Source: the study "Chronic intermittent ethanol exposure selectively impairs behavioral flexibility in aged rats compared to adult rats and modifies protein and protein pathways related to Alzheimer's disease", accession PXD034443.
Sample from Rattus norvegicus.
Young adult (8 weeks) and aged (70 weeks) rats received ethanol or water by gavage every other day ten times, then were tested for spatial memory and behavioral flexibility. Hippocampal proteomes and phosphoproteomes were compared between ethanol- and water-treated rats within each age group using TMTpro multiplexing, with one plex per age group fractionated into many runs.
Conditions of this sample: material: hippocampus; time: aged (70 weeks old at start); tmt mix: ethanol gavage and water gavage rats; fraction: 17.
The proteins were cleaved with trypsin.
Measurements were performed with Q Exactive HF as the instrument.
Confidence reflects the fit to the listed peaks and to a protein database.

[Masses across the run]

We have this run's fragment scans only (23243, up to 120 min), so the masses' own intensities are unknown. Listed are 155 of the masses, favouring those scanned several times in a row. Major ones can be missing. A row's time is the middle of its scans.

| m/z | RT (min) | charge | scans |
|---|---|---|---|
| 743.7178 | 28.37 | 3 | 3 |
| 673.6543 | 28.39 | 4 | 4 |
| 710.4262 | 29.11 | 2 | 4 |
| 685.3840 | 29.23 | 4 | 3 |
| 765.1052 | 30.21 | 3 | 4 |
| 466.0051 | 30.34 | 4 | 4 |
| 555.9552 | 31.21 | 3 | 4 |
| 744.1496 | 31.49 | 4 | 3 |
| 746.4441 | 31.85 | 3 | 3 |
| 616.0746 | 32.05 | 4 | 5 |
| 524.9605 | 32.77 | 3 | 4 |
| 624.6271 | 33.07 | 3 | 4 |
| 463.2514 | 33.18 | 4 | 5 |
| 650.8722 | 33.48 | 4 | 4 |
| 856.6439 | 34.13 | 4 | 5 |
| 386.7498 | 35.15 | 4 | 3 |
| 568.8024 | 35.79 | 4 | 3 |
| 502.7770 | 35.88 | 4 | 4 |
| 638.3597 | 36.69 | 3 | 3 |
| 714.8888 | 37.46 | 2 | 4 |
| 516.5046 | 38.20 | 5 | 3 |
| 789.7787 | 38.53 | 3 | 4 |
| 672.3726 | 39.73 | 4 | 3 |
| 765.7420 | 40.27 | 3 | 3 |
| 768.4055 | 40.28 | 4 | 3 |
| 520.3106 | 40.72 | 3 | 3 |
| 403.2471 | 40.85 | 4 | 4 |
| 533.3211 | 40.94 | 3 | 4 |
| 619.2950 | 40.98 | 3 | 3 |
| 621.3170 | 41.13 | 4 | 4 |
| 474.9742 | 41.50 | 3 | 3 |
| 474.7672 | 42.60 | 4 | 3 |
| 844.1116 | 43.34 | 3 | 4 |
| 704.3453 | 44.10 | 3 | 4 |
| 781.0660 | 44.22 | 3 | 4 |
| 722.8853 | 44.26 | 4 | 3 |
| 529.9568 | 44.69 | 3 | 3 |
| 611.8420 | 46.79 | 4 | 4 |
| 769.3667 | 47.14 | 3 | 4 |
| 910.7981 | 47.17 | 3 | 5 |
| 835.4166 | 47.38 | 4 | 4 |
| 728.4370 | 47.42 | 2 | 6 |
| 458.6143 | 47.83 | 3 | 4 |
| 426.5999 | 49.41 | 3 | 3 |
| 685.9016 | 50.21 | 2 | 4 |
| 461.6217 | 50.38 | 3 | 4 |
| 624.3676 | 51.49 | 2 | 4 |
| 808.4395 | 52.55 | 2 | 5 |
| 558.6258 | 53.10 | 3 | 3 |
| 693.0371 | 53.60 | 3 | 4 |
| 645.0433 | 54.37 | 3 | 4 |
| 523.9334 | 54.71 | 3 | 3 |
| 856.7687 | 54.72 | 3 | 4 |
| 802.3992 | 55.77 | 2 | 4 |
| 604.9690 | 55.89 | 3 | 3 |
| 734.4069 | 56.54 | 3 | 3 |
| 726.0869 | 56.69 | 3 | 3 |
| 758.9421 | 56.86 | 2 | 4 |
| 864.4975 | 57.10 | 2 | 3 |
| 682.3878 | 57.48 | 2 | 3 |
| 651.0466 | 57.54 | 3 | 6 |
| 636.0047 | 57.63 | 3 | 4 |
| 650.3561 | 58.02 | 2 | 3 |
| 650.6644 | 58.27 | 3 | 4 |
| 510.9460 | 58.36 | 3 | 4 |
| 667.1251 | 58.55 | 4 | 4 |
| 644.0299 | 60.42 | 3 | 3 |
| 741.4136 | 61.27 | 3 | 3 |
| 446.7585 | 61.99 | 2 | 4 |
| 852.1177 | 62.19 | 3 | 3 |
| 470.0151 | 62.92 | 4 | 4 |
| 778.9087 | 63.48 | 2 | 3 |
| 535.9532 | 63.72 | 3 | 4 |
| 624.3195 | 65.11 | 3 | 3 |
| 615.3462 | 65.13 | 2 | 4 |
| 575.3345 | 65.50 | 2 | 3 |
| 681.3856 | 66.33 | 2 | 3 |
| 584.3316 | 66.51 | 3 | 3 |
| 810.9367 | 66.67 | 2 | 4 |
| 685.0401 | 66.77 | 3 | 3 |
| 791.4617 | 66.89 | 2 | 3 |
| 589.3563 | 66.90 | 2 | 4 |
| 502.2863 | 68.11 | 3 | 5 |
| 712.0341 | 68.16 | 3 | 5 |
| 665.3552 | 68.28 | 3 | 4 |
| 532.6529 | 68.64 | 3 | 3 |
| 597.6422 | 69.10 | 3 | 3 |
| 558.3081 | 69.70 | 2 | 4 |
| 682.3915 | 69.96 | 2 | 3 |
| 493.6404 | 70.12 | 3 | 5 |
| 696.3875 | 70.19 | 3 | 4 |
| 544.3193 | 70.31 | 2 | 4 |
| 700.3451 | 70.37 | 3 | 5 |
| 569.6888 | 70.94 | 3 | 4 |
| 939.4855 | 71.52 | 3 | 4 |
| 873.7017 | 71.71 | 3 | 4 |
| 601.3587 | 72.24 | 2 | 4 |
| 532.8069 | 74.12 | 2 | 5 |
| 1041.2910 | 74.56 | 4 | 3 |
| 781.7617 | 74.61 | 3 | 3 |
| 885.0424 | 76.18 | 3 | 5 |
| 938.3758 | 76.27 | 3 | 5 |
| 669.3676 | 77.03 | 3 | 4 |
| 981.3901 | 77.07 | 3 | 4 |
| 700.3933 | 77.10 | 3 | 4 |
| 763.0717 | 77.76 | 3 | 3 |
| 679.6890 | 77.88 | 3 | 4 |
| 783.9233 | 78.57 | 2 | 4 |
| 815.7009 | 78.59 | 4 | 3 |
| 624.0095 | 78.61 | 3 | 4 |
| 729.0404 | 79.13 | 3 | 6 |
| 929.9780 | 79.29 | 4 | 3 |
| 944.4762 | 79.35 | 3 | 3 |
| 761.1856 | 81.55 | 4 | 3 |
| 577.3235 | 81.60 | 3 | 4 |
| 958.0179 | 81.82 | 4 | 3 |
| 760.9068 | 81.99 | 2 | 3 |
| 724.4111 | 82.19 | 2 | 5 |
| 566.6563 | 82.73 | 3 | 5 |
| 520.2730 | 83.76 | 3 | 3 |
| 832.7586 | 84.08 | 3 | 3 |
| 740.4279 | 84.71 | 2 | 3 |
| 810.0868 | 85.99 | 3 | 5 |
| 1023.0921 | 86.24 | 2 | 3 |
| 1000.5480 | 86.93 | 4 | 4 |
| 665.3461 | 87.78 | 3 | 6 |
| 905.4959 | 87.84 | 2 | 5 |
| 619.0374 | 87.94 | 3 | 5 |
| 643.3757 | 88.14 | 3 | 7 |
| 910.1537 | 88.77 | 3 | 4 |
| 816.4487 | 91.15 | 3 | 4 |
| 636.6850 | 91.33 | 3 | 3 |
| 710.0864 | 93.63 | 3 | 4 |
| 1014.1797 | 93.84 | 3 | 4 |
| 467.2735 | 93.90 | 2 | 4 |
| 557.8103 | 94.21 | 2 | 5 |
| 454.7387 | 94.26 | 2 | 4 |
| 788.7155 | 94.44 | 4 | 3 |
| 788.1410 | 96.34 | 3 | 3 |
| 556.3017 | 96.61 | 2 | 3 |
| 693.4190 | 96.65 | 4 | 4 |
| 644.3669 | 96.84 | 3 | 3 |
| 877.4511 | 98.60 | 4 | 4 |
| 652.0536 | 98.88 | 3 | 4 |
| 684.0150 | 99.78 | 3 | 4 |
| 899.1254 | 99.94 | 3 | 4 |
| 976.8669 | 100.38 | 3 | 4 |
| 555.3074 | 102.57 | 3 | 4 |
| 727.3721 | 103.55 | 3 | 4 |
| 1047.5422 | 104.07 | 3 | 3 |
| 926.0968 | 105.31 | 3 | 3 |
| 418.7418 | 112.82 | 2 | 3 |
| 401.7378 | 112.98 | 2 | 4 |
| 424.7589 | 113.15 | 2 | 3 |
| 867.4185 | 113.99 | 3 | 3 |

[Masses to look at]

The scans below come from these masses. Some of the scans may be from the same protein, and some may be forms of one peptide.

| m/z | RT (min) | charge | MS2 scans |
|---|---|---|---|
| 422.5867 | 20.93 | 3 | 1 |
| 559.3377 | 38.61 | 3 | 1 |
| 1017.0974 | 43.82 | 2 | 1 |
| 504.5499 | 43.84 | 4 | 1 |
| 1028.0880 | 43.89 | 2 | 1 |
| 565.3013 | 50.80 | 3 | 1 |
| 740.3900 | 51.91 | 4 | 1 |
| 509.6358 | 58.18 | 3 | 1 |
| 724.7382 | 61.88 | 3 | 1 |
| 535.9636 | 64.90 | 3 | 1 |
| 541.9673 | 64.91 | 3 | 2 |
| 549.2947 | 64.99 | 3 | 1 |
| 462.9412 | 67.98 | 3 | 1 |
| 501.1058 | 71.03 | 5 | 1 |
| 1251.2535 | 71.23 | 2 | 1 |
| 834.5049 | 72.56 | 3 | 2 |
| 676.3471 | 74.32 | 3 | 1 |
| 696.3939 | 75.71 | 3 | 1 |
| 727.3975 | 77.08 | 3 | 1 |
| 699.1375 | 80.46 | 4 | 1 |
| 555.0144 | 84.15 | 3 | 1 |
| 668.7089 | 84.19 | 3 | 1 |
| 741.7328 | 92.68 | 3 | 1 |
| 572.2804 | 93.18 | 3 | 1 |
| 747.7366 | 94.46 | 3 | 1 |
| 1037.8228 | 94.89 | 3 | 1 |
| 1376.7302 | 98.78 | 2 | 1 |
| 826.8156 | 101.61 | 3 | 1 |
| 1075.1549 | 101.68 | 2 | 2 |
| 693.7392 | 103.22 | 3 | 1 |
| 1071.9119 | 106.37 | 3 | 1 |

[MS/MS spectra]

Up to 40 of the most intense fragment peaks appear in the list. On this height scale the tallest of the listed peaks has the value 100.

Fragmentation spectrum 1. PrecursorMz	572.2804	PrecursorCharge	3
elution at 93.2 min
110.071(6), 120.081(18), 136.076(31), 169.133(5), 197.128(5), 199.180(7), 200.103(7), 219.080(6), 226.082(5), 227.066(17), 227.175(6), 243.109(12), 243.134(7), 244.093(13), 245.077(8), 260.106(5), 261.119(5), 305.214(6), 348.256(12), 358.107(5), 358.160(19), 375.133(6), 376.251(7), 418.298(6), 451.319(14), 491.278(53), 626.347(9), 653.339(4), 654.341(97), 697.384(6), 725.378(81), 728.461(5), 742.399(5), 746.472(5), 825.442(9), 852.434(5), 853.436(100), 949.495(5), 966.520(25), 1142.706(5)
Ions assigned: 261.119 y(2); 376.251 b(1); 491.278 b(2); 654.341 b(3); 725.378 b(4); 853.436 b(5); 966.520 b(6); 243.109 y(2)-H2O; 244.093 y(2)-NH3; 375.133 y(3)-NH3; 949.495 b(6)-NH3; 348.256 a(1); 626.347 a(3); 697.384 a(4); 825.442 a(5); 199.180 int(LL-CO); 200.103 int(AQ); 227.066 int(ED-H2O); 227.175 int(LL); 243.134 int(LE); 245.077 int(ED); 260.106 int(MQ); 358.160 int(LED); 136.076 Imm-Y; 305.214 intact tag
Putative peptide: (+304.21)-ADYAQLLEDMQN [high, 99%]
From: V-type proton ATPase catalytic subunit A (Atp6v1a, A0A1W2Q641)

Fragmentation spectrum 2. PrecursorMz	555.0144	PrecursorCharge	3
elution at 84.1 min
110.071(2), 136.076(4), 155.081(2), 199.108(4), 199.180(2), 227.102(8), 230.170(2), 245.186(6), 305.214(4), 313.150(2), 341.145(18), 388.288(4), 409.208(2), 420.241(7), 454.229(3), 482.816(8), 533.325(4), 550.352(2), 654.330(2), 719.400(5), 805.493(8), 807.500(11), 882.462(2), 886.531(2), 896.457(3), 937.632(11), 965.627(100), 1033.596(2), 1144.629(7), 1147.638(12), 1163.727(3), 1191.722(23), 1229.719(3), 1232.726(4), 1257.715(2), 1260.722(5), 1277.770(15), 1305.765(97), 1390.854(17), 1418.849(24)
Ions assigned: 245.186 y(2); 420.241 b(1); 533.325 b(2); 965.627 b(3); 1191.722 b(5); 1305.765 b(6); 1418.849 b(7); 937.632 a(3); 1163.727 a(5); 1277.770 a(6); 1390.854 a(7); 199.108 int(PE-CO); 227.102 int(PE); 341.145 int(PEN); 454.229 int(PENL); 305.214 intact tag
Putative peptide: (+304.21)-DLK(+304.21)PENLLL [medium, 75%]; alternatively (+304.21)-DIK(+304.21)PENLLI [very low, 5%]; alternatively (+304.21)-DLK(+304.21)PENILL [very low, 5%]; alternatively (+304.21)-DLK(+304.21)PENLLI [very low, 5%]
Leucine and isoleucine cannot be told apart here.
From: Calcium/calmodulin-dependent protein kinase type II subunit alpha (Camk2a, P11275) (or a close relative)

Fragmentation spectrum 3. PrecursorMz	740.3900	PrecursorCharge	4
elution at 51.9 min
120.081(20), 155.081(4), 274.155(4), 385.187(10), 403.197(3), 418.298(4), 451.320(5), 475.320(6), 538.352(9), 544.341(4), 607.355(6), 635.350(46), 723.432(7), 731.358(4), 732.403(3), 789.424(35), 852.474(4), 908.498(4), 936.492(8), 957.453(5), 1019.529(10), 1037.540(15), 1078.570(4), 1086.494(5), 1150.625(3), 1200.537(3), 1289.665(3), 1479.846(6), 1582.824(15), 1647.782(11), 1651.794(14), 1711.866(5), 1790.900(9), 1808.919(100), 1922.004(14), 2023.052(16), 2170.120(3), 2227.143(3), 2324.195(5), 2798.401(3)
Ions assigned: 451.320 y(1); 538.352 y(2); 723.432 y(5); 852.474 y(6); 1078.570 y(8); 1289.665 y(10); 1582.824 y(12); 1711.866 y(13); 1808.919 y(14); 1922.004 y(15); 2023.052 y(16); 2170.120 y(17); 2227.143 y(18); 2324.195 y(19); 418.298 b(1); 475.320 b(2); 635.350 b(3); 732.403 b(4); 789.424 b(5); 936.492 b(6); 1037.540 b(7); 1150.625 b(8); 1790.900 y(14)-H2O; 1019.529 b(7)-H2O; 607.355 a(3); 908.498 a(6); 155.081 int(PG); 403.197 int(PGFT); 731.358 int(PEHRPN); 120.081 Imm-F
Putative peptide: (+304.21)-LGC(+57.02)PGFTLPEHRPNPEEGGASK(+304.21) [high, 99%]
From: Glutamate--cysteine ligase catalytic subunit (Gclc, P19468)

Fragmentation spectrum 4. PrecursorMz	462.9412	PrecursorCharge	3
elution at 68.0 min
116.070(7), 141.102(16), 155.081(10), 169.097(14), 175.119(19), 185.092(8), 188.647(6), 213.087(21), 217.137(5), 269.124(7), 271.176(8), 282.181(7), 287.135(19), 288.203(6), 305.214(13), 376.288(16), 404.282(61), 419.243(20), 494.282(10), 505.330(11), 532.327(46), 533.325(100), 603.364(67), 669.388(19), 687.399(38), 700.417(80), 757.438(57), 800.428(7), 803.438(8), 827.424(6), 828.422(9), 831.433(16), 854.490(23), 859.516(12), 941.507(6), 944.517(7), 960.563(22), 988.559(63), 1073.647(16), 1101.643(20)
Ions assigned: 175.119 y(1); 288.203 y(2); 419.243 y(3); 532.327 y(4); 603.364 y(5); 700.417 y(6); 757.438 y(7); 854.490 y(8); 404.282 b(1); 533.325 b(2); 687.399 b(4); 271.176 y(2)-NH3; 669.388 b(4)-H2O; 376.288 a(1); 505.330 a(2); 141.102 int(PA-CO); 155.081 int(PG); 169.097 int(PA); 282.181 int(PAL); 305.214 intact tag
Putative peptide: (+304.21)-VEPGPALMLR [high, 99%]
From: Phosphoribosylformylglycinamidine synthase (Pfas, D4AB17)

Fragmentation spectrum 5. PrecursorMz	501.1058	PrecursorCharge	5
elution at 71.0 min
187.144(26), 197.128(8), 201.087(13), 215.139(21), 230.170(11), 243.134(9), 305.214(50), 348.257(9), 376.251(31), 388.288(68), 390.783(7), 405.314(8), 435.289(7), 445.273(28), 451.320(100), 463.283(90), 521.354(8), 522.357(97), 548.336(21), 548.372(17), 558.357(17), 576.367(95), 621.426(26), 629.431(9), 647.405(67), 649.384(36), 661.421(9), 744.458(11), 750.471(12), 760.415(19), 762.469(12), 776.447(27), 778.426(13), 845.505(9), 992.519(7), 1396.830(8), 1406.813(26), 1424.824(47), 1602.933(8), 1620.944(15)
Ions assigned: 451.320 y(1); 522.357 y(2); 621.426 y(3); 750.471 y(4); 376.251 b(1); 463.283 b(2); 576.367 b(3); 647.405 b(4); 776.447 b(5); 992.519 b(7); 1424.824 b(8); 445.273 b(2)-H2O; 558.357 b(3)-H2O; 1406.813 b(8)-H2O; 1620.944 b(10)-H2O; 348.257 a(1); 435.289 a(2); 548.372 a(3); 1396.830 a(8); 187.144 int(IT-CO); 197.128 int(IT-H2O); 201.087 int(AE); 215.139 int(IT); 243.134 int(LE); 548.336 int(DK(+304.21)); 649.384 int(TDK(+304.21)); 661.421 int(DK(+304.21)I); 762.469 int(TDK(+304.21)I); 778.426 int(ETDK(+304.21)); 305.214 intact tag
Putative peptide: (+304.21)-ASLAETDK(+304.21)ITLEVAK(+304.21) [high, 99%]
From: V-type proton ATPase catalytic subunit A (Atp6v1a, A0A1W2Q641)

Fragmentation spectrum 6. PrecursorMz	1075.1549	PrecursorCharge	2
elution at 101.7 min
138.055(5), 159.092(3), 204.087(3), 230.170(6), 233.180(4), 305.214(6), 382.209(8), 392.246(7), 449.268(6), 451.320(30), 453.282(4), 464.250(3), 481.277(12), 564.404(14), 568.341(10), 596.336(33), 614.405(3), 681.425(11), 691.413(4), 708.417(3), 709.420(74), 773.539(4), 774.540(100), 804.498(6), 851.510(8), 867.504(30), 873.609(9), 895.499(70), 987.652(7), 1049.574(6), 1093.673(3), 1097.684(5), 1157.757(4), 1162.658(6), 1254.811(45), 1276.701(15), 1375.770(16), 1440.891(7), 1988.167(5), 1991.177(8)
Ions assigned: 451.320 y(1); 564.404 y(2); 774.540 y(4); 873.609 y(5); 987.652 y(6); 1157.757 y(8); 1254.811 y(9); 1440.891 y(10); 392.246 b(1); 449.268 b(2); 596.336 b(3); 709.420 b(4); 895.499 b(5); 1049.574 b(7); 1162.658 b(8); 1276.701 b(9); 1375.770 b(10); 691.413 b(4)-H2O; 568.341 a(3); 681.425 a(4); 867.504 a(5); 382.209 int(PGLN); 481.277 int(PGLNV); 159.092 Imm-W; 305.214 intact tag
Putative peptide: (+304.21)-SGFLWPGLNVPLIK(+304.21) [high, 99%]
From: Small ribosomal subunit protein uS5m (Mrps5, D3ZYT2)

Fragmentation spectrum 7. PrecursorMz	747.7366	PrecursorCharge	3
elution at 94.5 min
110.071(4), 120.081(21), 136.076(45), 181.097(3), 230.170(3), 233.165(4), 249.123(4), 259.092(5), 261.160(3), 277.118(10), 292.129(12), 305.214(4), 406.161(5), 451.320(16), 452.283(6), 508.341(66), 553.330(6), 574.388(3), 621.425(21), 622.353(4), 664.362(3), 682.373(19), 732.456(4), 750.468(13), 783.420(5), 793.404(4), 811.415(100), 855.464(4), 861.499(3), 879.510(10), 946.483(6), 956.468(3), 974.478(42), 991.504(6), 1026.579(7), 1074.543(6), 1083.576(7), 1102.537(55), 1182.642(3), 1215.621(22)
Ions assigned: 451.320 y(1); 508.341 y(2); 621.425 y(3); 750.468 y(4); 879.510 y(5); 1026.579 y(6); 452.283 b(1); 553.330 b(2); 682.373 b(3); 811.415 b(4); 974.478 b(5); 1102.537 b(6); 1215.621 b(7); 732.456 y(4)-H2O; 861.499 y(5)-H2O; 664.362 b(3)-H2O; 793.404 b(4)-H2O; 956.468 b(5)-H2O; 783.420 a(4); 946.483 a(5); 1074.543 a(6); 233.165 int(LF-CO); 249.123 int(FE-CO); 259.092 int(EE); 261.160 int(LF); 277.118 int(FE); 292.129 int(YQ); 406.161 int(FEE); 120.081 Imm-F; 136.076 Imm-Y; 305.214 intact tag
Putative peptide: (+304.21)-FTEEYQLFEELGK(+304.21) [high, 99%]
From: Calcium/calmodulin-dependent protein kinase type II subunit alpha (Camk2a, P11275)

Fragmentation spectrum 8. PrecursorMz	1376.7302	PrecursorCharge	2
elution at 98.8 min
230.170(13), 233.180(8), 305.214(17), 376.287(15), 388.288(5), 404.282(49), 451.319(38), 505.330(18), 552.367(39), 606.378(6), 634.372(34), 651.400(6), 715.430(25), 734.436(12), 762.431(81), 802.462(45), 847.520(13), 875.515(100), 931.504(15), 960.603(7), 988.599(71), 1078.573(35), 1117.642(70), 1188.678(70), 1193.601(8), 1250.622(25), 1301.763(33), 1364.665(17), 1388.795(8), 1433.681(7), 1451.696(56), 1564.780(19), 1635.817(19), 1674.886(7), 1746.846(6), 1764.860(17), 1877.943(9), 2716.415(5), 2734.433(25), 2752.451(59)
Ions assigned: 451.319 y(1); 552.367 y(2); 715.430 y(3); 802.462 y(4); 931.504 y(5); 1078.573 y(6); 1193.601 y(7); 1250.622 y(8); 1364.665 y(9); 1451.696 y(10); 1564.780 y(11); 1635.817 y(12); 1764.860 y(13); 1877.943 y(14); 404.282 b(1); 505.330 b(2); 634.372 b(3); 762.431 b(4); 875.515 b(5); 988.599 b(6); 1117.642 b(7); 1188.678 b(8); 1301.763 b(9); 1388.795 b(10); 1674.886 b(13); 1433.681 y(10)-H2O; 1746.846 y(13)-H2O; 376.287 a(1); 606.378 a(3); 734.436 a(4); 847.520 a(5); 960.603 a(6); 2752.451 p; 305.214 intact tag
Putative peptide: (+304.21)-VTEQLIEAISNGDFESYTK(+304.21) [high, 99%]
From: Calcium/calmodulin-dependent protein kinase type II subunit alpha (Camk2a, P11275)

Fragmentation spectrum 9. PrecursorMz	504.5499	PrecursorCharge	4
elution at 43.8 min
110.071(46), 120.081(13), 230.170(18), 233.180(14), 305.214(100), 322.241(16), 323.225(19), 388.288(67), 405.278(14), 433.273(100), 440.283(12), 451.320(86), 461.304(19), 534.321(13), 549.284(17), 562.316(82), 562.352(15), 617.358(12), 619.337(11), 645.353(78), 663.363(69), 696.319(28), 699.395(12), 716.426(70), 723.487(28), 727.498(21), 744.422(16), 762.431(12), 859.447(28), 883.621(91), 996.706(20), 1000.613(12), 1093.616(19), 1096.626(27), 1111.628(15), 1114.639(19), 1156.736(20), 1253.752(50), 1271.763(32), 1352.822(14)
Ions assigned: 451.320 y(1); 883.621 y(2); 996.706 y(3); 1156.736 y(4); 1253.752 y(5); 1352.822 y(6); 433.273 b(1); 562.316 b(2); 663.363 b(3); 762.431 b(4); 859.447 b(5); 645.353 b(3)-H2O; 744.422 b(4)-H2O; 405.278 a(1); 534.321 a(2); 305.214 intact tag
Putative peptide: (+304.21)-QETVD(-18.01)C(+57.02)LK(+304.21)K(+304.21) [fairly high, 90%]
From: Calcium/calmodulin-dependent protein kinase type II subunit alpha (Camk2a, P11275) (or a close relative)

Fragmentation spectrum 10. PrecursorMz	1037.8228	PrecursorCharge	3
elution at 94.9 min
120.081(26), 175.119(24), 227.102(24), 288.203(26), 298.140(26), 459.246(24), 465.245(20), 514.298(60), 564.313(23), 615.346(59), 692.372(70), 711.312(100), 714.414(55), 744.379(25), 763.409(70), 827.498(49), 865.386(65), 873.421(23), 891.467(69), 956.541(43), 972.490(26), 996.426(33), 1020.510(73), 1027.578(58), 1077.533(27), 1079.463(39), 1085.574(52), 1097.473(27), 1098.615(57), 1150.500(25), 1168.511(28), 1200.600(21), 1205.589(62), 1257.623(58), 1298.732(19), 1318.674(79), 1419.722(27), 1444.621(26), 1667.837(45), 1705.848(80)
Ions assigned: 175.119 y(1); 459.246 y(3); 744.379 y(6); 873.421 y(7); 972.490 y(8); 1085.574 y(9); 1200.600 y(10); 1257.623 y(11); 1667.837 y(15); 711.312 b(3); 865.386 b(5); 996.426 b(6); 1097.473 b(7); 1168.511 b(8); 1444.621 b(10); 1079.463 b(7)-H2O; 1150.500 b(8)-H2O; 298.140 int(PEA); 120.081 Imm-F
Putative peptide: (+304.21)-MC(+57.02)DPGMTAFEPEALGN(+0.98)LVEGLDFHR [high, 98%]
From: Calcium/calmodulin-dependent protein kinase type II subunit alpha (Camk2a, P11275)

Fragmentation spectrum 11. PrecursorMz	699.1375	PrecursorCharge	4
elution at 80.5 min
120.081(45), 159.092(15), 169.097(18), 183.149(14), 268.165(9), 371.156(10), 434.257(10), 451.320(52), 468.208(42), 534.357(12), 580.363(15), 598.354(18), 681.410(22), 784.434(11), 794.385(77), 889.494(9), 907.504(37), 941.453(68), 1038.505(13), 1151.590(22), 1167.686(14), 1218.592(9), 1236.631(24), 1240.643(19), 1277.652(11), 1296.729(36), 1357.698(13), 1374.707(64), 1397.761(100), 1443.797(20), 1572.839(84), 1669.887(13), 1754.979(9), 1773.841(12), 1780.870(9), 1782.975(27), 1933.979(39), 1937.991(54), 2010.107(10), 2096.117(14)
Ions assigned: 451.320 y(1); 598.354 y(2); 784.434 y(3); 434.257 b(1); 1167.686 b(5); 1296.729 b(6); 1443.797 b(7); 1572.839 b(8); 1669.887 b(9); 1782.975 b(10); 2010.107 b(12); 534.357 y(2)-CH4SO; 1754.979 a(10); 120.081 Imm-F; 159.092 Imm-W
Putative peptide: (+304.21)-EATEK(+304.21)EFEPLLNWM(+15.99)K(+304.21) [high, 99%]
From: Endoplasmin (Hsp90b1, Q66HD0)

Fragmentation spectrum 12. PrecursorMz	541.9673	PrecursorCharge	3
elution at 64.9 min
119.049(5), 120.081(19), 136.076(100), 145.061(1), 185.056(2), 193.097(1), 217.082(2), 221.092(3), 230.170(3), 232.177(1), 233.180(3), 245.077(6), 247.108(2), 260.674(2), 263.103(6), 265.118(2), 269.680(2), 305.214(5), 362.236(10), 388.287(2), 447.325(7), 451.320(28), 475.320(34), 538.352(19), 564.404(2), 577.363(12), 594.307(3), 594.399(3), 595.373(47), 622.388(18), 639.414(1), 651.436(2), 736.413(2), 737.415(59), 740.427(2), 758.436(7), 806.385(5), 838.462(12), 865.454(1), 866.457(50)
Ions assigned: 451.320 y(1); 538.352 y(2); 269.680 y(2)++; 595.373 y(3); 758.436 y(4); 362.236 b(1); 475.320 b(2); 622.388 b(3); 737.415 b(4); 866.457 b(5); 260.674 y(2)-H2O++; 577.363 y(3)-H2O; 740.427 y(4)-H2O; 447.325 a(2); 838.462 a(5); 145.061 int(GS); 193.097 int(YG-CO); 217.082 int(DE-CO); 221.092 int(YG); 245.077 int(DE); 263.103 int(FD); 120.081 Imm-F; 136.076 Imm-Y; 305.214 intact tag
Putative peptide: (+304.21)-GLFDEYGSK(+304.21) [high, 99%]
From: Endoplasmin (Hsp90b1, Q66HD0)

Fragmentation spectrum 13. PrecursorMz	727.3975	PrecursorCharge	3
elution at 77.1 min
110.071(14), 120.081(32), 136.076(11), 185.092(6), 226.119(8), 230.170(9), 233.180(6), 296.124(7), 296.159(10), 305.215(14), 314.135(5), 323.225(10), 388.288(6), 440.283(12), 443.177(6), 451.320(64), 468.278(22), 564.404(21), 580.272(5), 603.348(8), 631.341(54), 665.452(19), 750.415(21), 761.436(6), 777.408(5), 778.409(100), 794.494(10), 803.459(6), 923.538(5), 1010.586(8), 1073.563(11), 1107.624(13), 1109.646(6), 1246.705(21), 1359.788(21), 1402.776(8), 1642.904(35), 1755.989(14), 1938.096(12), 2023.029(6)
Ions assigned: 451.320 y(1); 564.404 y(2); 665.452 y(3); 794.494 y(4); 923.538 y(5); 1107.624 y(7); 1402.776 y(10); 468.278 b(1); 631.341 b(2); 778.409 b(3); 1073.563 b(6); 440.283 a(1); 603.348 a(2); 750.415 a(3); 185.092 int(PS); 296.124 int(PSE-H2O); 296.159 int(PPT); 314.135 int(PSE); 443.177 int(PSEE); 120.081 Imm-F; 136.076 Imm-Y; 305.215 intact tag
Putative peptide: (+304.21)-YYFPPTPSEETLK(+304.21) [high, 99%]
From: MAP7 domain-containing protein 2 (Map7d2, D4A4L4)

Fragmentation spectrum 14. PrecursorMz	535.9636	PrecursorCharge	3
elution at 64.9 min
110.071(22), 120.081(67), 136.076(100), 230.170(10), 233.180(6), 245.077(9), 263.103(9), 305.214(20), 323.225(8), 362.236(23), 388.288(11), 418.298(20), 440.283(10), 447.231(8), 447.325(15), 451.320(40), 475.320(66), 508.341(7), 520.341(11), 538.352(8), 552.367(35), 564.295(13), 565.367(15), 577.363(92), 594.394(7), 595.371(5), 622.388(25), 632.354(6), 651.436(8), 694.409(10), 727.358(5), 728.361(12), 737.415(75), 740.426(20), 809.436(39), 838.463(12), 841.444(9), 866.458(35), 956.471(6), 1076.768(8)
Ions assigned: none
Putative peptide: unidentified

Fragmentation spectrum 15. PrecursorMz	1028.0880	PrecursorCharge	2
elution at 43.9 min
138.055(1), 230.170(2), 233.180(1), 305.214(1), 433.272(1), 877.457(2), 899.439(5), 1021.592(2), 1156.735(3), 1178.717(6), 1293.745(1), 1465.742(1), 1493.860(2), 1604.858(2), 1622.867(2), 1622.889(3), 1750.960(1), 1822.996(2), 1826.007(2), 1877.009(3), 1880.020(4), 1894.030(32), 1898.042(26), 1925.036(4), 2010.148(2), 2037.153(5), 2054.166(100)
Ions assigned: 1156.735 y(4); 1293.745 y(5); 1493.860 y(7); 1622.889 y(8); 433.272 b(1); 899.439 b(5); 1604.858 b(8); 305.214 intact tag
Putative peptide: (+304.21)-QETVDC(+57.02)LK(+304.21)K(+304.21) and a sodium ion in place of a proton (+21.982 Da), position not fixed by the fragments [low, 40%]; alternatively something else [low, 60%]
From: Calcium/calmodulin-dependent protein kinase type II subunit alpha (Camk2a, P11275) (or a close relative), if the peptide is right

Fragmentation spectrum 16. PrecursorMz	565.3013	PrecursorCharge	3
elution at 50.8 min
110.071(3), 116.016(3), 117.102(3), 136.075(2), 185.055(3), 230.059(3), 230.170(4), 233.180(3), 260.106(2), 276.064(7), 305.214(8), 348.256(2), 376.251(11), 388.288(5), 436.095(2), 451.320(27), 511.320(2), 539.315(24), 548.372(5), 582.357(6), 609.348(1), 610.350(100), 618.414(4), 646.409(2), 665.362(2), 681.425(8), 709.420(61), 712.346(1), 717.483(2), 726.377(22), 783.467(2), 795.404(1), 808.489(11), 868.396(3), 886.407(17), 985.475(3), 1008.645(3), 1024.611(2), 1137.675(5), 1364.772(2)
Ions assigned: 451.320 y(1); 726.377 y(3); 886.407 y(4); 985.475 y(5); 376.251 b(1); 539.315 b(2); 610.350 b(3); 709.420 b(4); 808.489 b(5); 868.396 y(4)-H2O; 348.256 a(1); 511.320 a(2); 582.357 a(3); 681.425 a(4); 260.106 int(VC(+57.02)); 276.064 int(C(+57.02)D); 436.095 int(C(+57.02)DC(+57.02)); 136.075 Imm-Y; 305.214 intact tag
Putative peptide: (+304.21)-AYAVVC(+57.02)DC(+57.02)K(+304.21) [high, 99%]
From: Serine/threonine-protein kinase MRCK beta (Cdc42bpb, Q7TT49)

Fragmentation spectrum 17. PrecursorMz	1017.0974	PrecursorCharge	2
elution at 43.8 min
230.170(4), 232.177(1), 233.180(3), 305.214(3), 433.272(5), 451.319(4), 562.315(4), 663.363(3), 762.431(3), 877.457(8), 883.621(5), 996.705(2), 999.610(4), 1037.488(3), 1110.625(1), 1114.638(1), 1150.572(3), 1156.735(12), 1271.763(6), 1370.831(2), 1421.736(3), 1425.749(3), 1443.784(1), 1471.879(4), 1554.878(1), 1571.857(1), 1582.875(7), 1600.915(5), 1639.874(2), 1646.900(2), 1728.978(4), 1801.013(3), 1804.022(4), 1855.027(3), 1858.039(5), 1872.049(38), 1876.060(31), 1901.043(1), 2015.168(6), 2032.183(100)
Relative to scan 9, the neutral mass is about 18.01 Da heavier. Shared peaks include scan 9's b(1), b(2), b(3), b(4), y(1), y(2), y(3) and y(4). Moved by the same mass: that scan's b(5) to 877.457, y(5) to 1271.763, y(6) to 1370.831.
Ions assigned: 451.319 y(1); 883.621 y(2); 996.705 y(3); 1156.735 y(4); 1271.763 y(5); 1370.831 y(6); 1471.879 y(7); 1600.915 y(8); 433.272 b(1); 562.315 b(2); 663.363 b(3); 762.431 b(4); 877.457 b(5); 1037.488 b(6); 1150.572 b(7); 1582.875 b(8); 1554.878 a(8); 305.214 intact tag
Putative peptide: (+304.21)-QETVDC(+57.02)LK(+304.21)K(+304.21) [high, 99%]
From: Calcium/calmodulin-dependent protein kinase type II subunit alpha (Camk2a, P11275) (or a close relative)

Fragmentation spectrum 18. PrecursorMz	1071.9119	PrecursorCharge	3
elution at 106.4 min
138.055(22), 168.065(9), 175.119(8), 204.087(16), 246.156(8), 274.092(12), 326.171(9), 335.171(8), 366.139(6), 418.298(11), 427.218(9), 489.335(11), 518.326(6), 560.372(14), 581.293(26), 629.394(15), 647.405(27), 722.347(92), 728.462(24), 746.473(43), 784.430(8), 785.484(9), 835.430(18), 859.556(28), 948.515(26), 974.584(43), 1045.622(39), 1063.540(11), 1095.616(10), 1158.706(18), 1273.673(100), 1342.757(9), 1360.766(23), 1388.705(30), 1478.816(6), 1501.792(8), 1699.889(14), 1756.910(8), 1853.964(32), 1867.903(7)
Ions assigned: 175.119 y(1); 246.156 y(2); 722.347 y(6); 835.430 y(7); 948.515 y(8); 1063.540 y(9); 1273.673 y(11); 1388.705 y(12); 1501.792 y(13); 1699.889 y(15); 1756.910 y(16); 1853.964 y(17); 418.298 b(1); 489.335 b(2); 560.372 b(3); 647.405 b(4); 746.473 b(5); 859.556 b(6); 974.584 b(7); 1045.622 b(8); 1158.706 b(9); 1360.766 b(11); 629.394 b(4)-H2O; 728.462 b(5)-H2O; 1342.757 b(11)-H2O; 326.171 int(LDP); 427.218 int(PTLD); 581.293 int(PGPTLD)
Putative peptide: (+304.21)-LAASVLDALDSPGPTLDPLDLLPYSEAR [high, 99%]
From: Zinc finger CCCH-type containing 7B (Zc3h7b, A0ABK0L6W0)

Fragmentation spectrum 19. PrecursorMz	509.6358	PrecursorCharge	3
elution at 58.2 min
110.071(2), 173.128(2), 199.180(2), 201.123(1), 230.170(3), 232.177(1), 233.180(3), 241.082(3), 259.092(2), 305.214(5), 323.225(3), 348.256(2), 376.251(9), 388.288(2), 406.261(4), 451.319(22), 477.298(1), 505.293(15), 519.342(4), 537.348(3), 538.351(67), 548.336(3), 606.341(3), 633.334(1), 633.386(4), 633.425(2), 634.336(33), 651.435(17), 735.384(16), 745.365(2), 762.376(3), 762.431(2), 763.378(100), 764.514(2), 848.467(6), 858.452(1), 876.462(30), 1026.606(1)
Ions assigned: 451.319 y(1); 538.351 y(2); 651.435 y(3); 764.514 y(4); 376.251 b(1); 505.293 b(2); 634.336 b(3); 763.378 b(4); 876.462 b(5); 633.425 y(3)-H2O; 745.365 b(4)-H2O; 858.452 b(5)-H2O; 348.256 a(1); 477.298 a(2); 606.341 a(3); 735.384 a(4); 848.467 a(5); 173.128 int(LS-CO); 201.123 int(LS); 241.082 int(EE-H2O); 259.092 int(EE); 305.214 intact tag
Putative peptide: (+304.21)-AEEELLSK(+304.21) [high, 99%]
From: MAP7 domain-containing protein 2 (Map7d2, D4A4L4)

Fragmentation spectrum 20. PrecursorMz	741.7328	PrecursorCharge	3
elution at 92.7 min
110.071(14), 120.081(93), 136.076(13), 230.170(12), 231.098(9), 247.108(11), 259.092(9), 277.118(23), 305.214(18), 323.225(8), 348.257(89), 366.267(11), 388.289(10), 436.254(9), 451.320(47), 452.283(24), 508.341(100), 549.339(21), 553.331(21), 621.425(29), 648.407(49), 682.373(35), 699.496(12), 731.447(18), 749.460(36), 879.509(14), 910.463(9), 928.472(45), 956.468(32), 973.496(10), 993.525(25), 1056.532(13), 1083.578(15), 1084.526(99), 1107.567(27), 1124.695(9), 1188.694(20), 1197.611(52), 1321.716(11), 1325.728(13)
Against scan 7, this peptide measures about 18.01 Da lighter. The peaks in common include scan 7's b(1), b(2), b(3), y(1), y(2), y(3) and y(5). Shifted by that mass: that scan's b(5) to 956.468, b(6) to 1084.526, b(7) to 1197.611.
Ions assigned: 451.320 y(1); 508.341 y(2); 621.425 y(3); 879.509 y(5); 452.283 b(1); 553.331 b(2); 682.373 b(3); 956.468 b(5); 1084.526 b(6); 1197.611 b(7); 928.472 a(5); 1056.532 a(6); 231.098 int(TE); 259.092 int(EE); 277.118 int(FE); 120.081 Imm-F; 136.076 Imm-Y; 305.214 intact tag
Putative peptide: (+304.21)-FTEE(-18.01)YQLFEELGK(+304.21) [fairly high, 85%]; alternatively something else [very low, 15%]
From: Calcium/calmodulin-dependent protein kinase type II subunit alpha (Camk2a, P11275)

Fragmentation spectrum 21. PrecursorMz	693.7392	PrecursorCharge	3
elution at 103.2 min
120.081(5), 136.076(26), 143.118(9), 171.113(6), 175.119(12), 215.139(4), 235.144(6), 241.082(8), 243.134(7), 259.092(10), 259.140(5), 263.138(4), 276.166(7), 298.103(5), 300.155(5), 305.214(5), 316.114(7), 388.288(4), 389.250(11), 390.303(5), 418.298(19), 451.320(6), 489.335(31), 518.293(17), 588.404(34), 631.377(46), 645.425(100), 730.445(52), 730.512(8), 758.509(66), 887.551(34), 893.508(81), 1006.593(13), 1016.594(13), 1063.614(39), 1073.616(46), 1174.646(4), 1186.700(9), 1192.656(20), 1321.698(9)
Ions assigned: 175.119 y(1); 276.166 y(2); 389.250 y(3); 518.293 y(4); 631.377 y(5); 730.445 y(6); 893.508 y(7); 1006.593 y(8); 1063.614 y(9); 1192.656 y(10); 1321.698 y(11); 418.298 b(1); 489.335 b(2); 588.404 b(3); 645.425 b(4); 758.509 b(5); 887.551 b(6); 1016.594 b(7); 1073.616 b(8); 1186.700 b(9); 259.140 y(2)-NH3; 1174.646 y(10)-H2O; 390.303 a(1); 730.512 a(5); 143.118 int(AV-CO); 171.113 int(AV); 215.139 int(LT); 235.144 int(YV-CO); 241.082 int(EE-H2O); 243.134 int(LE); 259.092 int(EE); 263.138 int(YV); 298.103 int(EEG-H2O); 300.155 int(GLE); 316.114 int(EEG); 136.076 Imm-Y; 305.214 intact tag
Putative peptide: (+304.21)-IAVGLEEGLYVIELTR [high, 99%]
From: Serine/threonine-protein kinase MRCK beta (Cdc42bpb, Q7TT49)

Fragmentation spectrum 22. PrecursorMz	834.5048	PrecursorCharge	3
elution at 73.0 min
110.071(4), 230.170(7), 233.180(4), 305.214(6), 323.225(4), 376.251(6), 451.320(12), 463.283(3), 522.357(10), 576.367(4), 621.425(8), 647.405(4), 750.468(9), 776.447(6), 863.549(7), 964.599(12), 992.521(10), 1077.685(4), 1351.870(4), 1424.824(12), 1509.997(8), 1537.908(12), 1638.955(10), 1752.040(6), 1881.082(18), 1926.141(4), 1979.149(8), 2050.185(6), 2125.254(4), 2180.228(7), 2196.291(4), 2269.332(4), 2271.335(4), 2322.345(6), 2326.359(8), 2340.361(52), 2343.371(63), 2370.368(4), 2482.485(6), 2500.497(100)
Same neutral mass as scan 5, at another charge, but 2 min later. The peaks in common include that scan's b(4), b(5), b(7), b(8), y(1), y(2), y(3) and y(4).
Ions assigned: 451.320 y(1); 522.357 y(2); 621.425 y(3); 750.468 y(4); 863.549 y(5); 964.599 y(6); 1077.685 y(7); 1509.997 y(8); 1926.141 y(12); 376.251 b(1); 463.283 b(2); 576.367 b(3); 647.405 b(4); 776.447 b(5); 992.521 b(7); 1424.824 b(8); 1537.908 b(9); 1638.955 b(10); 1752.040 b(11); 1881.082 b(12); 305.214 intact tag
Putative peptide: (+304.21)-ASLAETDK(+304.21)ITLEVAK(+304.21) [high, 99%]
From: V-type proton ATPase catalytic subunit A (Atp6v1a, A0A1W2Q641)

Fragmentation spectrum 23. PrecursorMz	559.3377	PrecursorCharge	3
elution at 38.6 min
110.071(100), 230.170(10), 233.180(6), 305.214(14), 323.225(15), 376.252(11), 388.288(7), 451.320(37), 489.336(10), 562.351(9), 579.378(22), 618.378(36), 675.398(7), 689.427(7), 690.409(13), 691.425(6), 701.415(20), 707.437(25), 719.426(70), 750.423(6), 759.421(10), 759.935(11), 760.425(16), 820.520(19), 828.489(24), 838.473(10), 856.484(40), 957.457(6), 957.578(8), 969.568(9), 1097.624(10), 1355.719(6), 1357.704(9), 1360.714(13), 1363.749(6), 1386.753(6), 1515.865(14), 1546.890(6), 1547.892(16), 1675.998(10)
Ions assigned: 451.320 y(1); 579.378 y(2); 707.437 y(3); 820.520 y(4); 957.578 y(5); 376.252 b(1); 489.336 b(2); 618.378 b(3); 719.426 b(4); 856.484 b(5); 969.568 b(6); 1097.624 b(7); 562.351 y(2)-NH3; 689.427 y(3)-H2O; 690.409 y(3)-NH3; 701.415 b(4)-H2O; 838.473 b(5)-H2O; 691.425 a(4); 828.489 a(5); 1675.998 p; 110.071 Imm-H; 305.214 intact tag
Putative peptide: (+304.21)-ALETHLQQK(+304.21) [high, 99%]
From: Family with sequence similarity 184, member A (Fam184a, A0A8I5ZS46)

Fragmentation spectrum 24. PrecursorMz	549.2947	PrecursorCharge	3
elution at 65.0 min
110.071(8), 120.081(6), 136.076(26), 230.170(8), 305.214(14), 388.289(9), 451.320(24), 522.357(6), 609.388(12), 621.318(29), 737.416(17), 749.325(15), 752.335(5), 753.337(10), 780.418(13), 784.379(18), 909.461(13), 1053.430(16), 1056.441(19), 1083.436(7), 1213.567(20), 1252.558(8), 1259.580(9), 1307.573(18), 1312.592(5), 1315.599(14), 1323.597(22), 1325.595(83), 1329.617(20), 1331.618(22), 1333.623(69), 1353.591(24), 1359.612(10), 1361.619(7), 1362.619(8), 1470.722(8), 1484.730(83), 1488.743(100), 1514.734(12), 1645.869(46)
Ions assigned: none
Putative peptide: none found

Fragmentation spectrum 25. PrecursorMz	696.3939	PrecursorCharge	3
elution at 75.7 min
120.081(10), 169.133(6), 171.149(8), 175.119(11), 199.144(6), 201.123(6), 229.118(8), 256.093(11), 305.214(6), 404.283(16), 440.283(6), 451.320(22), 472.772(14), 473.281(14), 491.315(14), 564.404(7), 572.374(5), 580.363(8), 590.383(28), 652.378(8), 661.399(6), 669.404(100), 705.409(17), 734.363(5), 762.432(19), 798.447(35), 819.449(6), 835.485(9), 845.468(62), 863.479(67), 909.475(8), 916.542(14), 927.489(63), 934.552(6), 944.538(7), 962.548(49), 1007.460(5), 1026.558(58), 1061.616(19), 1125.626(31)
Ions assigned: 175.119 y(1); 473.281 y(4); 669.404 y(6); 798.447 y(7); 927.489 y(8); 1026.558 y(9); 1125.626 y(10); 404.283 b(1); 491.315 b(2); 590.383 b(3); 705.409 b(4); 762.432 b(5); 863.479 b(6); 962.548 b(7); 1061.616 b(8); 652.378 y(6)-NH3; 909.475 y(8)-H2O; 572.374 b(3)-H2O; 845.468 b(6)-H2O; 944.538 b(7)-H2O; 835.485 a(6); 934.552 a(7); 171.149 int(VV-CO); 199.144 int(VV); 201.123 int(TV); 229.118 int(VE); 305.214 intact tag
Putative peptide: (+304.21)-VSVN(+0.98)GTVVVEEPVGQLR [high, 99%]
From: Phosphoribosylformylglycinamidine synthase (Pfas, D4AB17)

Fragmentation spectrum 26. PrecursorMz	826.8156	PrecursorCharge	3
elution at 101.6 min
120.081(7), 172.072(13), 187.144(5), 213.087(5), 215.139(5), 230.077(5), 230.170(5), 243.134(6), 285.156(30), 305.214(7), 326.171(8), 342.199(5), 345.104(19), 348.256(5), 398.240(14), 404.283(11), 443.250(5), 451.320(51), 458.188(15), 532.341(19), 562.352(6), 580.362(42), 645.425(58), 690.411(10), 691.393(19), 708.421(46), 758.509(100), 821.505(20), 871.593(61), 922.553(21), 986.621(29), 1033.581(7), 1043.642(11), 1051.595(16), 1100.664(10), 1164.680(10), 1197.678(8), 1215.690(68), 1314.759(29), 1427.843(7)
Ions assigned: 451.320 y(1); 580.362 y(2); 708.421 y(3); 821.505 y(4); 922.553 y(5); 1051.595 y(6); 1164.680 y(7); 404.283 b(1); 532.341 b(2); 645.425 b(3); 758.509 b(4); 871.593 b(5); 986.621 b(6); 1043.642 b(7); 1100.664 b(8); 1215.690 b(9); 1314.759 b(10); 1427.843 b(11); 562.352 y(2)-H2O; 690.411 y(3)-H2O; 691.393 y(3)-NH3; 1033.581 y(6)-H2O; 1197.678 b(9)-H2O; 187.144 int(TL-CO); 215.139 int(TL); 230.077 int(N(+0.98)GG); 243.134 int(LE); 342.199 int(LLN(+0.98)); 345.104 int(N(+0.98)GGD); 443.250 int(VLET); 305.214 intact tag
Putative peptide: (+304.21)-VQLLLN(+0.98)GGDVLETLQEK(+304.21) [high, 99%]
From: Glutamate--cysteine ligase catalytic subunit (Gclc, P19468)

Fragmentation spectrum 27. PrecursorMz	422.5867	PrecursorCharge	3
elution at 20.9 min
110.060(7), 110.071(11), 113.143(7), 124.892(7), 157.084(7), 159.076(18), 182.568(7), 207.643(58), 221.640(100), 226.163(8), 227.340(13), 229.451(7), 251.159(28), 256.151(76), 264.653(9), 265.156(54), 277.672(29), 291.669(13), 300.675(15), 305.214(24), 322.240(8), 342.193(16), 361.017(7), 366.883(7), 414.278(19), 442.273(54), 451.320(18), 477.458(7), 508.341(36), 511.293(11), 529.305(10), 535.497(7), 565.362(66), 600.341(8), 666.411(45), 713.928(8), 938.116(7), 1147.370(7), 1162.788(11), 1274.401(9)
Ions assigned: 451.320 y(1); 226.163 y(1)++; 508.341 y(2); 565.362 y(3); 666.411 y(4); 442.273 b(1); 221.640 b(1)++; 529.305 b(2); 265.156 b(2)++; 600.341 b(3); 300.675 b(3)++; 511.293 b(2)-H2O; 256.151 b(2)-H2O++; 291.669 b(3)-H2O++; 342.193 b(4)-H2O++; 414.278 a(1); 159.076 int(SA); 110.071 Imm-H; 305.214 intact tag
Putative peptide: (+304.21)-HSATGGK(+304.21) [high, 99%]
From: MAP7 domain-containing protein 2 (Map7d2, D4A4L4)

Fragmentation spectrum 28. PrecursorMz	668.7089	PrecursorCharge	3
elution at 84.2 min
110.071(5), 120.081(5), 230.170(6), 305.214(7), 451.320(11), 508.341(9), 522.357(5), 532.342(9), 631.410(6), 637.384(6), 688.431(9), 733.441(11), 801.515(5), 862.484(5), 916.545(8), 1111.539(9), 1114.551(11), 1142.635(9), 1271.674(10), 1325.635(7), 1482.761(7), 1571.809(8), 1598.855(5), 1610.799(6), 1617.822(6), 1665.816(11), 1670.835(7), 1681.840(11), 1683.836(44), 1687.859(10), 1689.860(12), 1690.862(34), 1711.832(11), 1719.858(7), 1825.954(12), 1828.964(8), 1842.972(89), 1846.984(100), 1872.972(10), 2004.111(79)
Ions assigned: none
Putative peptide: no reliable match

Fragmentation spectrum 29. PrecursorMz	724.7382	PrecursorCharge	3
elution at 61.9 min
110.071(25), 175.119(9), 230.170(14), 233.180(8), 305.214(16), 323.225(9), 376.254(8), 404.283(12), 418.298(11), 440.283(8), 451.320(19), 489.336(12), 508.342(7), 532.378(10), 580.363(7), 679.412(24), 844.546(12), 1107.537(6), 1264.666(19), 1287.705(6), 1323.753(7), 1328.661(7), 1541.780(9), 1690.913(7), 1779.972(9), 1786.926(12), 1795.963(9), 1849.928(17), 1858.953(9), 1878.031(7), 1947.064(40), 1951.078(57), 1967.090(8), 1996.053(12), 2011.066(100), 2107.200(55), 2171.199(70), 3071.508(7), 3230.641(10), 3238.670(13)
Ions assigned: 451.320 y(1); 508.342 y(2); 1328.661 y(8); 418.298 b(1); 844.546 b(5); 1264.666 y(8)-CH4SO; 1690.913 y(12)-CH4SO; 305.214 intact tag
Putative peptide: (+304.21)-IVLVDDREC(+57.02)LM(+15.99)GK(+304.21) [fairly high, 90%]
From: Phosphoribosylformylglycinamidine synthase (Pfas, D4AB17)

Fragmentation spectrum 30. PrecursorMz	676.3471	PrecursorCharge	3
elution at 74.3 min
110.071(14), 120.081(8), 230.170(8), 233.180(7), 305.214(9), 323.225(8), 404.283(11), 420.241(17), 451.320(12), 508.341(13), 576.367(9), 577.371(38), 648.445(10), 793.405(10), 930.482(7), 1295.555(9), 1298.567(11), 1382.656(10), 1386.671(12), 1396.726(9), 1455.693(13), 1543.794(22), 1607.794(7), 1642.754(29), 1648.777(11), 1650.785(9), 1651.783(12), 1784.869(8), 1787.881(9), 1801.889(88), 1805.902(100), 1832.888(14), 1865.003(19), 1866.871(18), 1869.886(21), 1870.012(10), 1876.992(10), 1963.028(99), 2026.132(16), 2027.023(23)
Ions assigned: 451.320 y(1); 508.341 y(2); 1607.794 y(11); 420.241 b(1); 793.405 b(4); 1396.726 y(10)-CH4SO; 1543.794 y(11)-CH4SO; 1455.693 b(10)-CH4SO; 2027.023 p; 120.081 Imm-F; 305.214 intact tag
Putative peptide: (+304.21)-DFPELTM(+15.99)EVDGK(+304.21) and a sodium ion in place of a proton (+21.982 Da), position not fixed by the fragments [low, 40%]; alternatively something else [low, 60%]
From: V-type proton ATPase catalytic subunit A (Atp6v1a, A0A1W2Q641), if the peptide is right

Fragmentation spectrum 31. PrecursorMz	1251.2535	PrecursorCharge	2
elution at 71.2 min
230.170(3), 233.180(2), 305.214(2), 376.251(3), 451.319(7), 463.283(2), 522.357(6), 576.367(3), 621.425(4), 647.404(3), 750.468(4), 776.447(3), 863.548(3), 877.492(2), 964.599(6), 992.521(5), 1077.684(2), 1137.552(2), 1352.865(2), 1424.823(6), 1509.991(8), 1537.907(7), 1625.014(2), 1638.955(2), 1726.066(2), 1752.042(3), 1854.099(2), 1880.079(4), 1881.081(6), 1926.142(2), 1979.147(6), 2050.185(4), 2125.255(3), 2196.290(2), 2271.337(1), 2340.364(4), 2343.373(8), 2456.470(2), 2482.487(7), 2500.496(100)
Same neutral mass as scan 22, in a different charge state, but 2 min earlier. Recurring here: scan 22's y(2), y(3), y(4), y(5), y(6), y(7), y(8) and y(12).
Ions assigned: 451.319 y(1); 522.357 y(2); 621.425 y(3); 750.468 y(4); 863.548 y(5); 964.599 y(6); 1077.684 y(7); 1509.991 y(8); 1625.014 y(9); 1726.066 y(10); 1926.142 y(12); 376.251 b(1); 463.283 b(2); 576.367 b(3); 647.404 b(4); 776.447 b(5); 877.492 b(6); 992.521 b(7); 1424.823 b(8); 1537.907 b(9); 1638.955 b(10); 1752.042 b(11); 1881.081 b(12); 305.214 intact tag
Putative peptide: (+304.21)-ASLAETDK(+304.21)ITLEVAK(+304.21) [high, 99%]
From: V-type proton ATPase catalytic subunit A (Atp6v1a, A0A1W2Q641)

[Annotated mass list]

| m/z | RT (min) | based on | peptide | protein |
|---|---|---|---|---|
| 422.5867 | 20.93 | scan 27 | (+304.21)-HSATGGK(+304.21) | Map7d2 |
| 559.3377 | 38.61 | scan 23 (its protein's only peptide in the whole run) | (+304.21)-ALETHLQQK(+304.21) | Fam184a (rests on one peptide) |
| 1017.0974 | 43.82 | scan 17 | (+304.21)-QETVDC(+57.02)LK(+304.21)K(+304.21) | Camk2a (or a close relative) |
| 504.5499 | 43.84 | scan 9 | (+304.21)-QETVD(-18.01)C(+57.02)LK(+304.21)K(+304.21) | Camk2a (or a close relative) |
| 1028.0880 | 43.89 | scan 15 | (+304.21)-QETVDC(+57.02)LK(+304.21)K(+304.21) + a sodium ion in place of a proton (+21.982 Da) (site open) (only a guess) | Camk2a (or a close relative), if the peptide is right |
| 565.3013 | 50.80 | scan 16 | (+304.21)-AYAVVC(+57.02)DC(+57.02)K(+304.21) | Cdc42bpb |
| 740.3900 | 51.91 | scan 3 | (+304.21)-LGC(+57.02)PGFTLPEHRPNPEEGGASK(+304.21) | Gclc |
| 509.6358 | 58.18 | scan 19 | (+304.21)-AEEELLSK(+304.21) | Map7d2 |
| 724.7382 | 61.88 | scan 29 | (+304.21)-IVLVDDREC(+57.02)LM(+15.99)GK(+304.21) | Pfas |
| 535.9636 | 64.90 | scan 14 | unknown | - |
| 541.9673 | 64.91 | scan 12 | (+304.21)-GLFDEYGSK(+304.21) | Hsp90b1 |
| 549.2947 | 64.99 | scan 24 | unknown | - |
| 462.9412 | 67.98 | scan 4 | (+304.21)-VEPGPALMLR | Pfas |
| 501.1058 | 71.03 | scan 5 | (+304.21)-ASLAETDK(+304.21)ITLEVAK(+304.21) | Atp6v1a |
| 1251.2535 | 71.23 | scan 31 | (+304.21)-ASLAETDK(+304.21)ITLEVAK(+304.21) | Atp6v1a |
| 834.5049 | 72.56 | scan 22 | (+304.21)-ASLAETDK(+304.21)ITLEVAK(+304.21) | Atp6v1a |
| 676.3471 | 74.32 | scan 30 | (+304.21)-DFPELTM(+15.99)EVDGK(+304.21) with a sodium ion in place of a proton (+21.982 Da) (unlocalised) (only a guess) | Atp6v1a, if the peptide is right |
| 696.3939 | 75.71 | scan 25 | (+304.21)-VSVN(+0.98)GTVVVEEPVGQLR | Pfas |
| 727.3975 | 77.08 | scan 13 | (+304.21)-YYFPPTPSEETLK(+304.21) | Map7d2 |
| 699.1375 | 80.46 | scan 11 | (+304.21)-EATEK(+304.21)EFEPLLNWM(+15.99)K(+304.21) | Hsp90b1 |
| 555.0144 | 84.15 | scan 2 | (+304.21)-DLK(+304.21)PENLLL (I or L uncertain) | Camk2a (or a close relative) |
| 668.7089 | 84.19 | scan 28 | unknown | - |
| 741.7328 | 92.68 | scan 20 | (+304.21)-FTEE(-18.01)YQLFEELGK(+304.21) | Camk2a |
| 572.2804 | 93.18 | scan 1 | (+304.21)-ADYAQLLEDMQN | Atp6v1a |
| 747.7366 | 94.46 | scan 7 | (+304.21)-FTEEYQLFEELGK(+304.21) | Camk2a |
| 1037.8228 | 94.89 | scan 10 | (+304.21)-MC(+57.02)DPGMTAFEPEALGN(+0.98)LVEGLDFHR | Camk2a |
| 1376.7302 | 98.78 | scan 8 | (+304.21)-VTEQLIEAISNGDFESYTK(+304.21) | Camk2a |
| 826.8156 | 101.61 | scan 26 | (+304.21)-VQLLLN(+0.98)GGDVLETLQEK(+304.21) | Gclc |
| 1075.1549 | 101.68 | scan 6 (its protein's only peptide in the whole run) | (+304.21)-SGFLWPGLNVPLIK(+304.21) | Mrps5 (rests on one peptide) |
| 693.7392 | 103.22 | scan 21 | (+304.21)-IAVGLEEGLYVIELTR | Cdc42bpb |
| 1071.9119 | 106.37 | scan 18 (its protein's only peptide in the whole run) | (+304.21)-LAASVLDALDSPGPTLDPLDLLPYSEAR | Zc3h7b (rests on one peptide) |

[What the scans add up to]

- Scans 1, 5, 22 and 31: 2 peptides of V-type proton ATPase catalytic subunit A (Atp6v1a, A0A1W2Q641). These scans cover residues 545-559 and 645-656 of its 663 residues. Scan 30 may belong here too.
- Scans 2, 7, 8, 9, 10, 17 and 20: 5 peptides of Calcium/calmodulin-dependent protein kinase type II subunit alpha (Camk2a, P11275). These scans cover residues 9-21, 135-143, 284-292 and 353-396 of its 478 residues. 2 of the peptides could also come from a close relative. Scan 15 may belong here too.
- Scans 3 and 26: 2 peptides of Glutamate--cysteine ligase catalytic subunit (Gclc, P19468). These scans cover residues 65-81 and 150-171 of its 637 residues.
- Scans 4, 25 and 29: 3 peptides of Phosphoribosylformylglycinamidine synthase (Pfas, D4AB17). These scans cover residues 598-610, 991-1007 and 1210-1219 of its 1337 residues.
- Scans 11 and 12: 2 peptides of Endoplasmin (Hsp90b1, Q66HD0). These scans cover residues 396-404 and 609-623 of its 804 residues.
- Scans 13, 19 and 27: 3 peptides of MAP7 domain-containing protein 2 (Map7d2, D4A4L4). These scans cover residues 345-357, 409-415 and 506-513 of its 763 residues.
- Scans 16 and 21: 2 peptides of Serine/threonine-protein kinase MRCK beta (Cdc42bpb, Q7TT49). These scans cover residues 1118-1126 and 1255-1270 of its 1713 residues.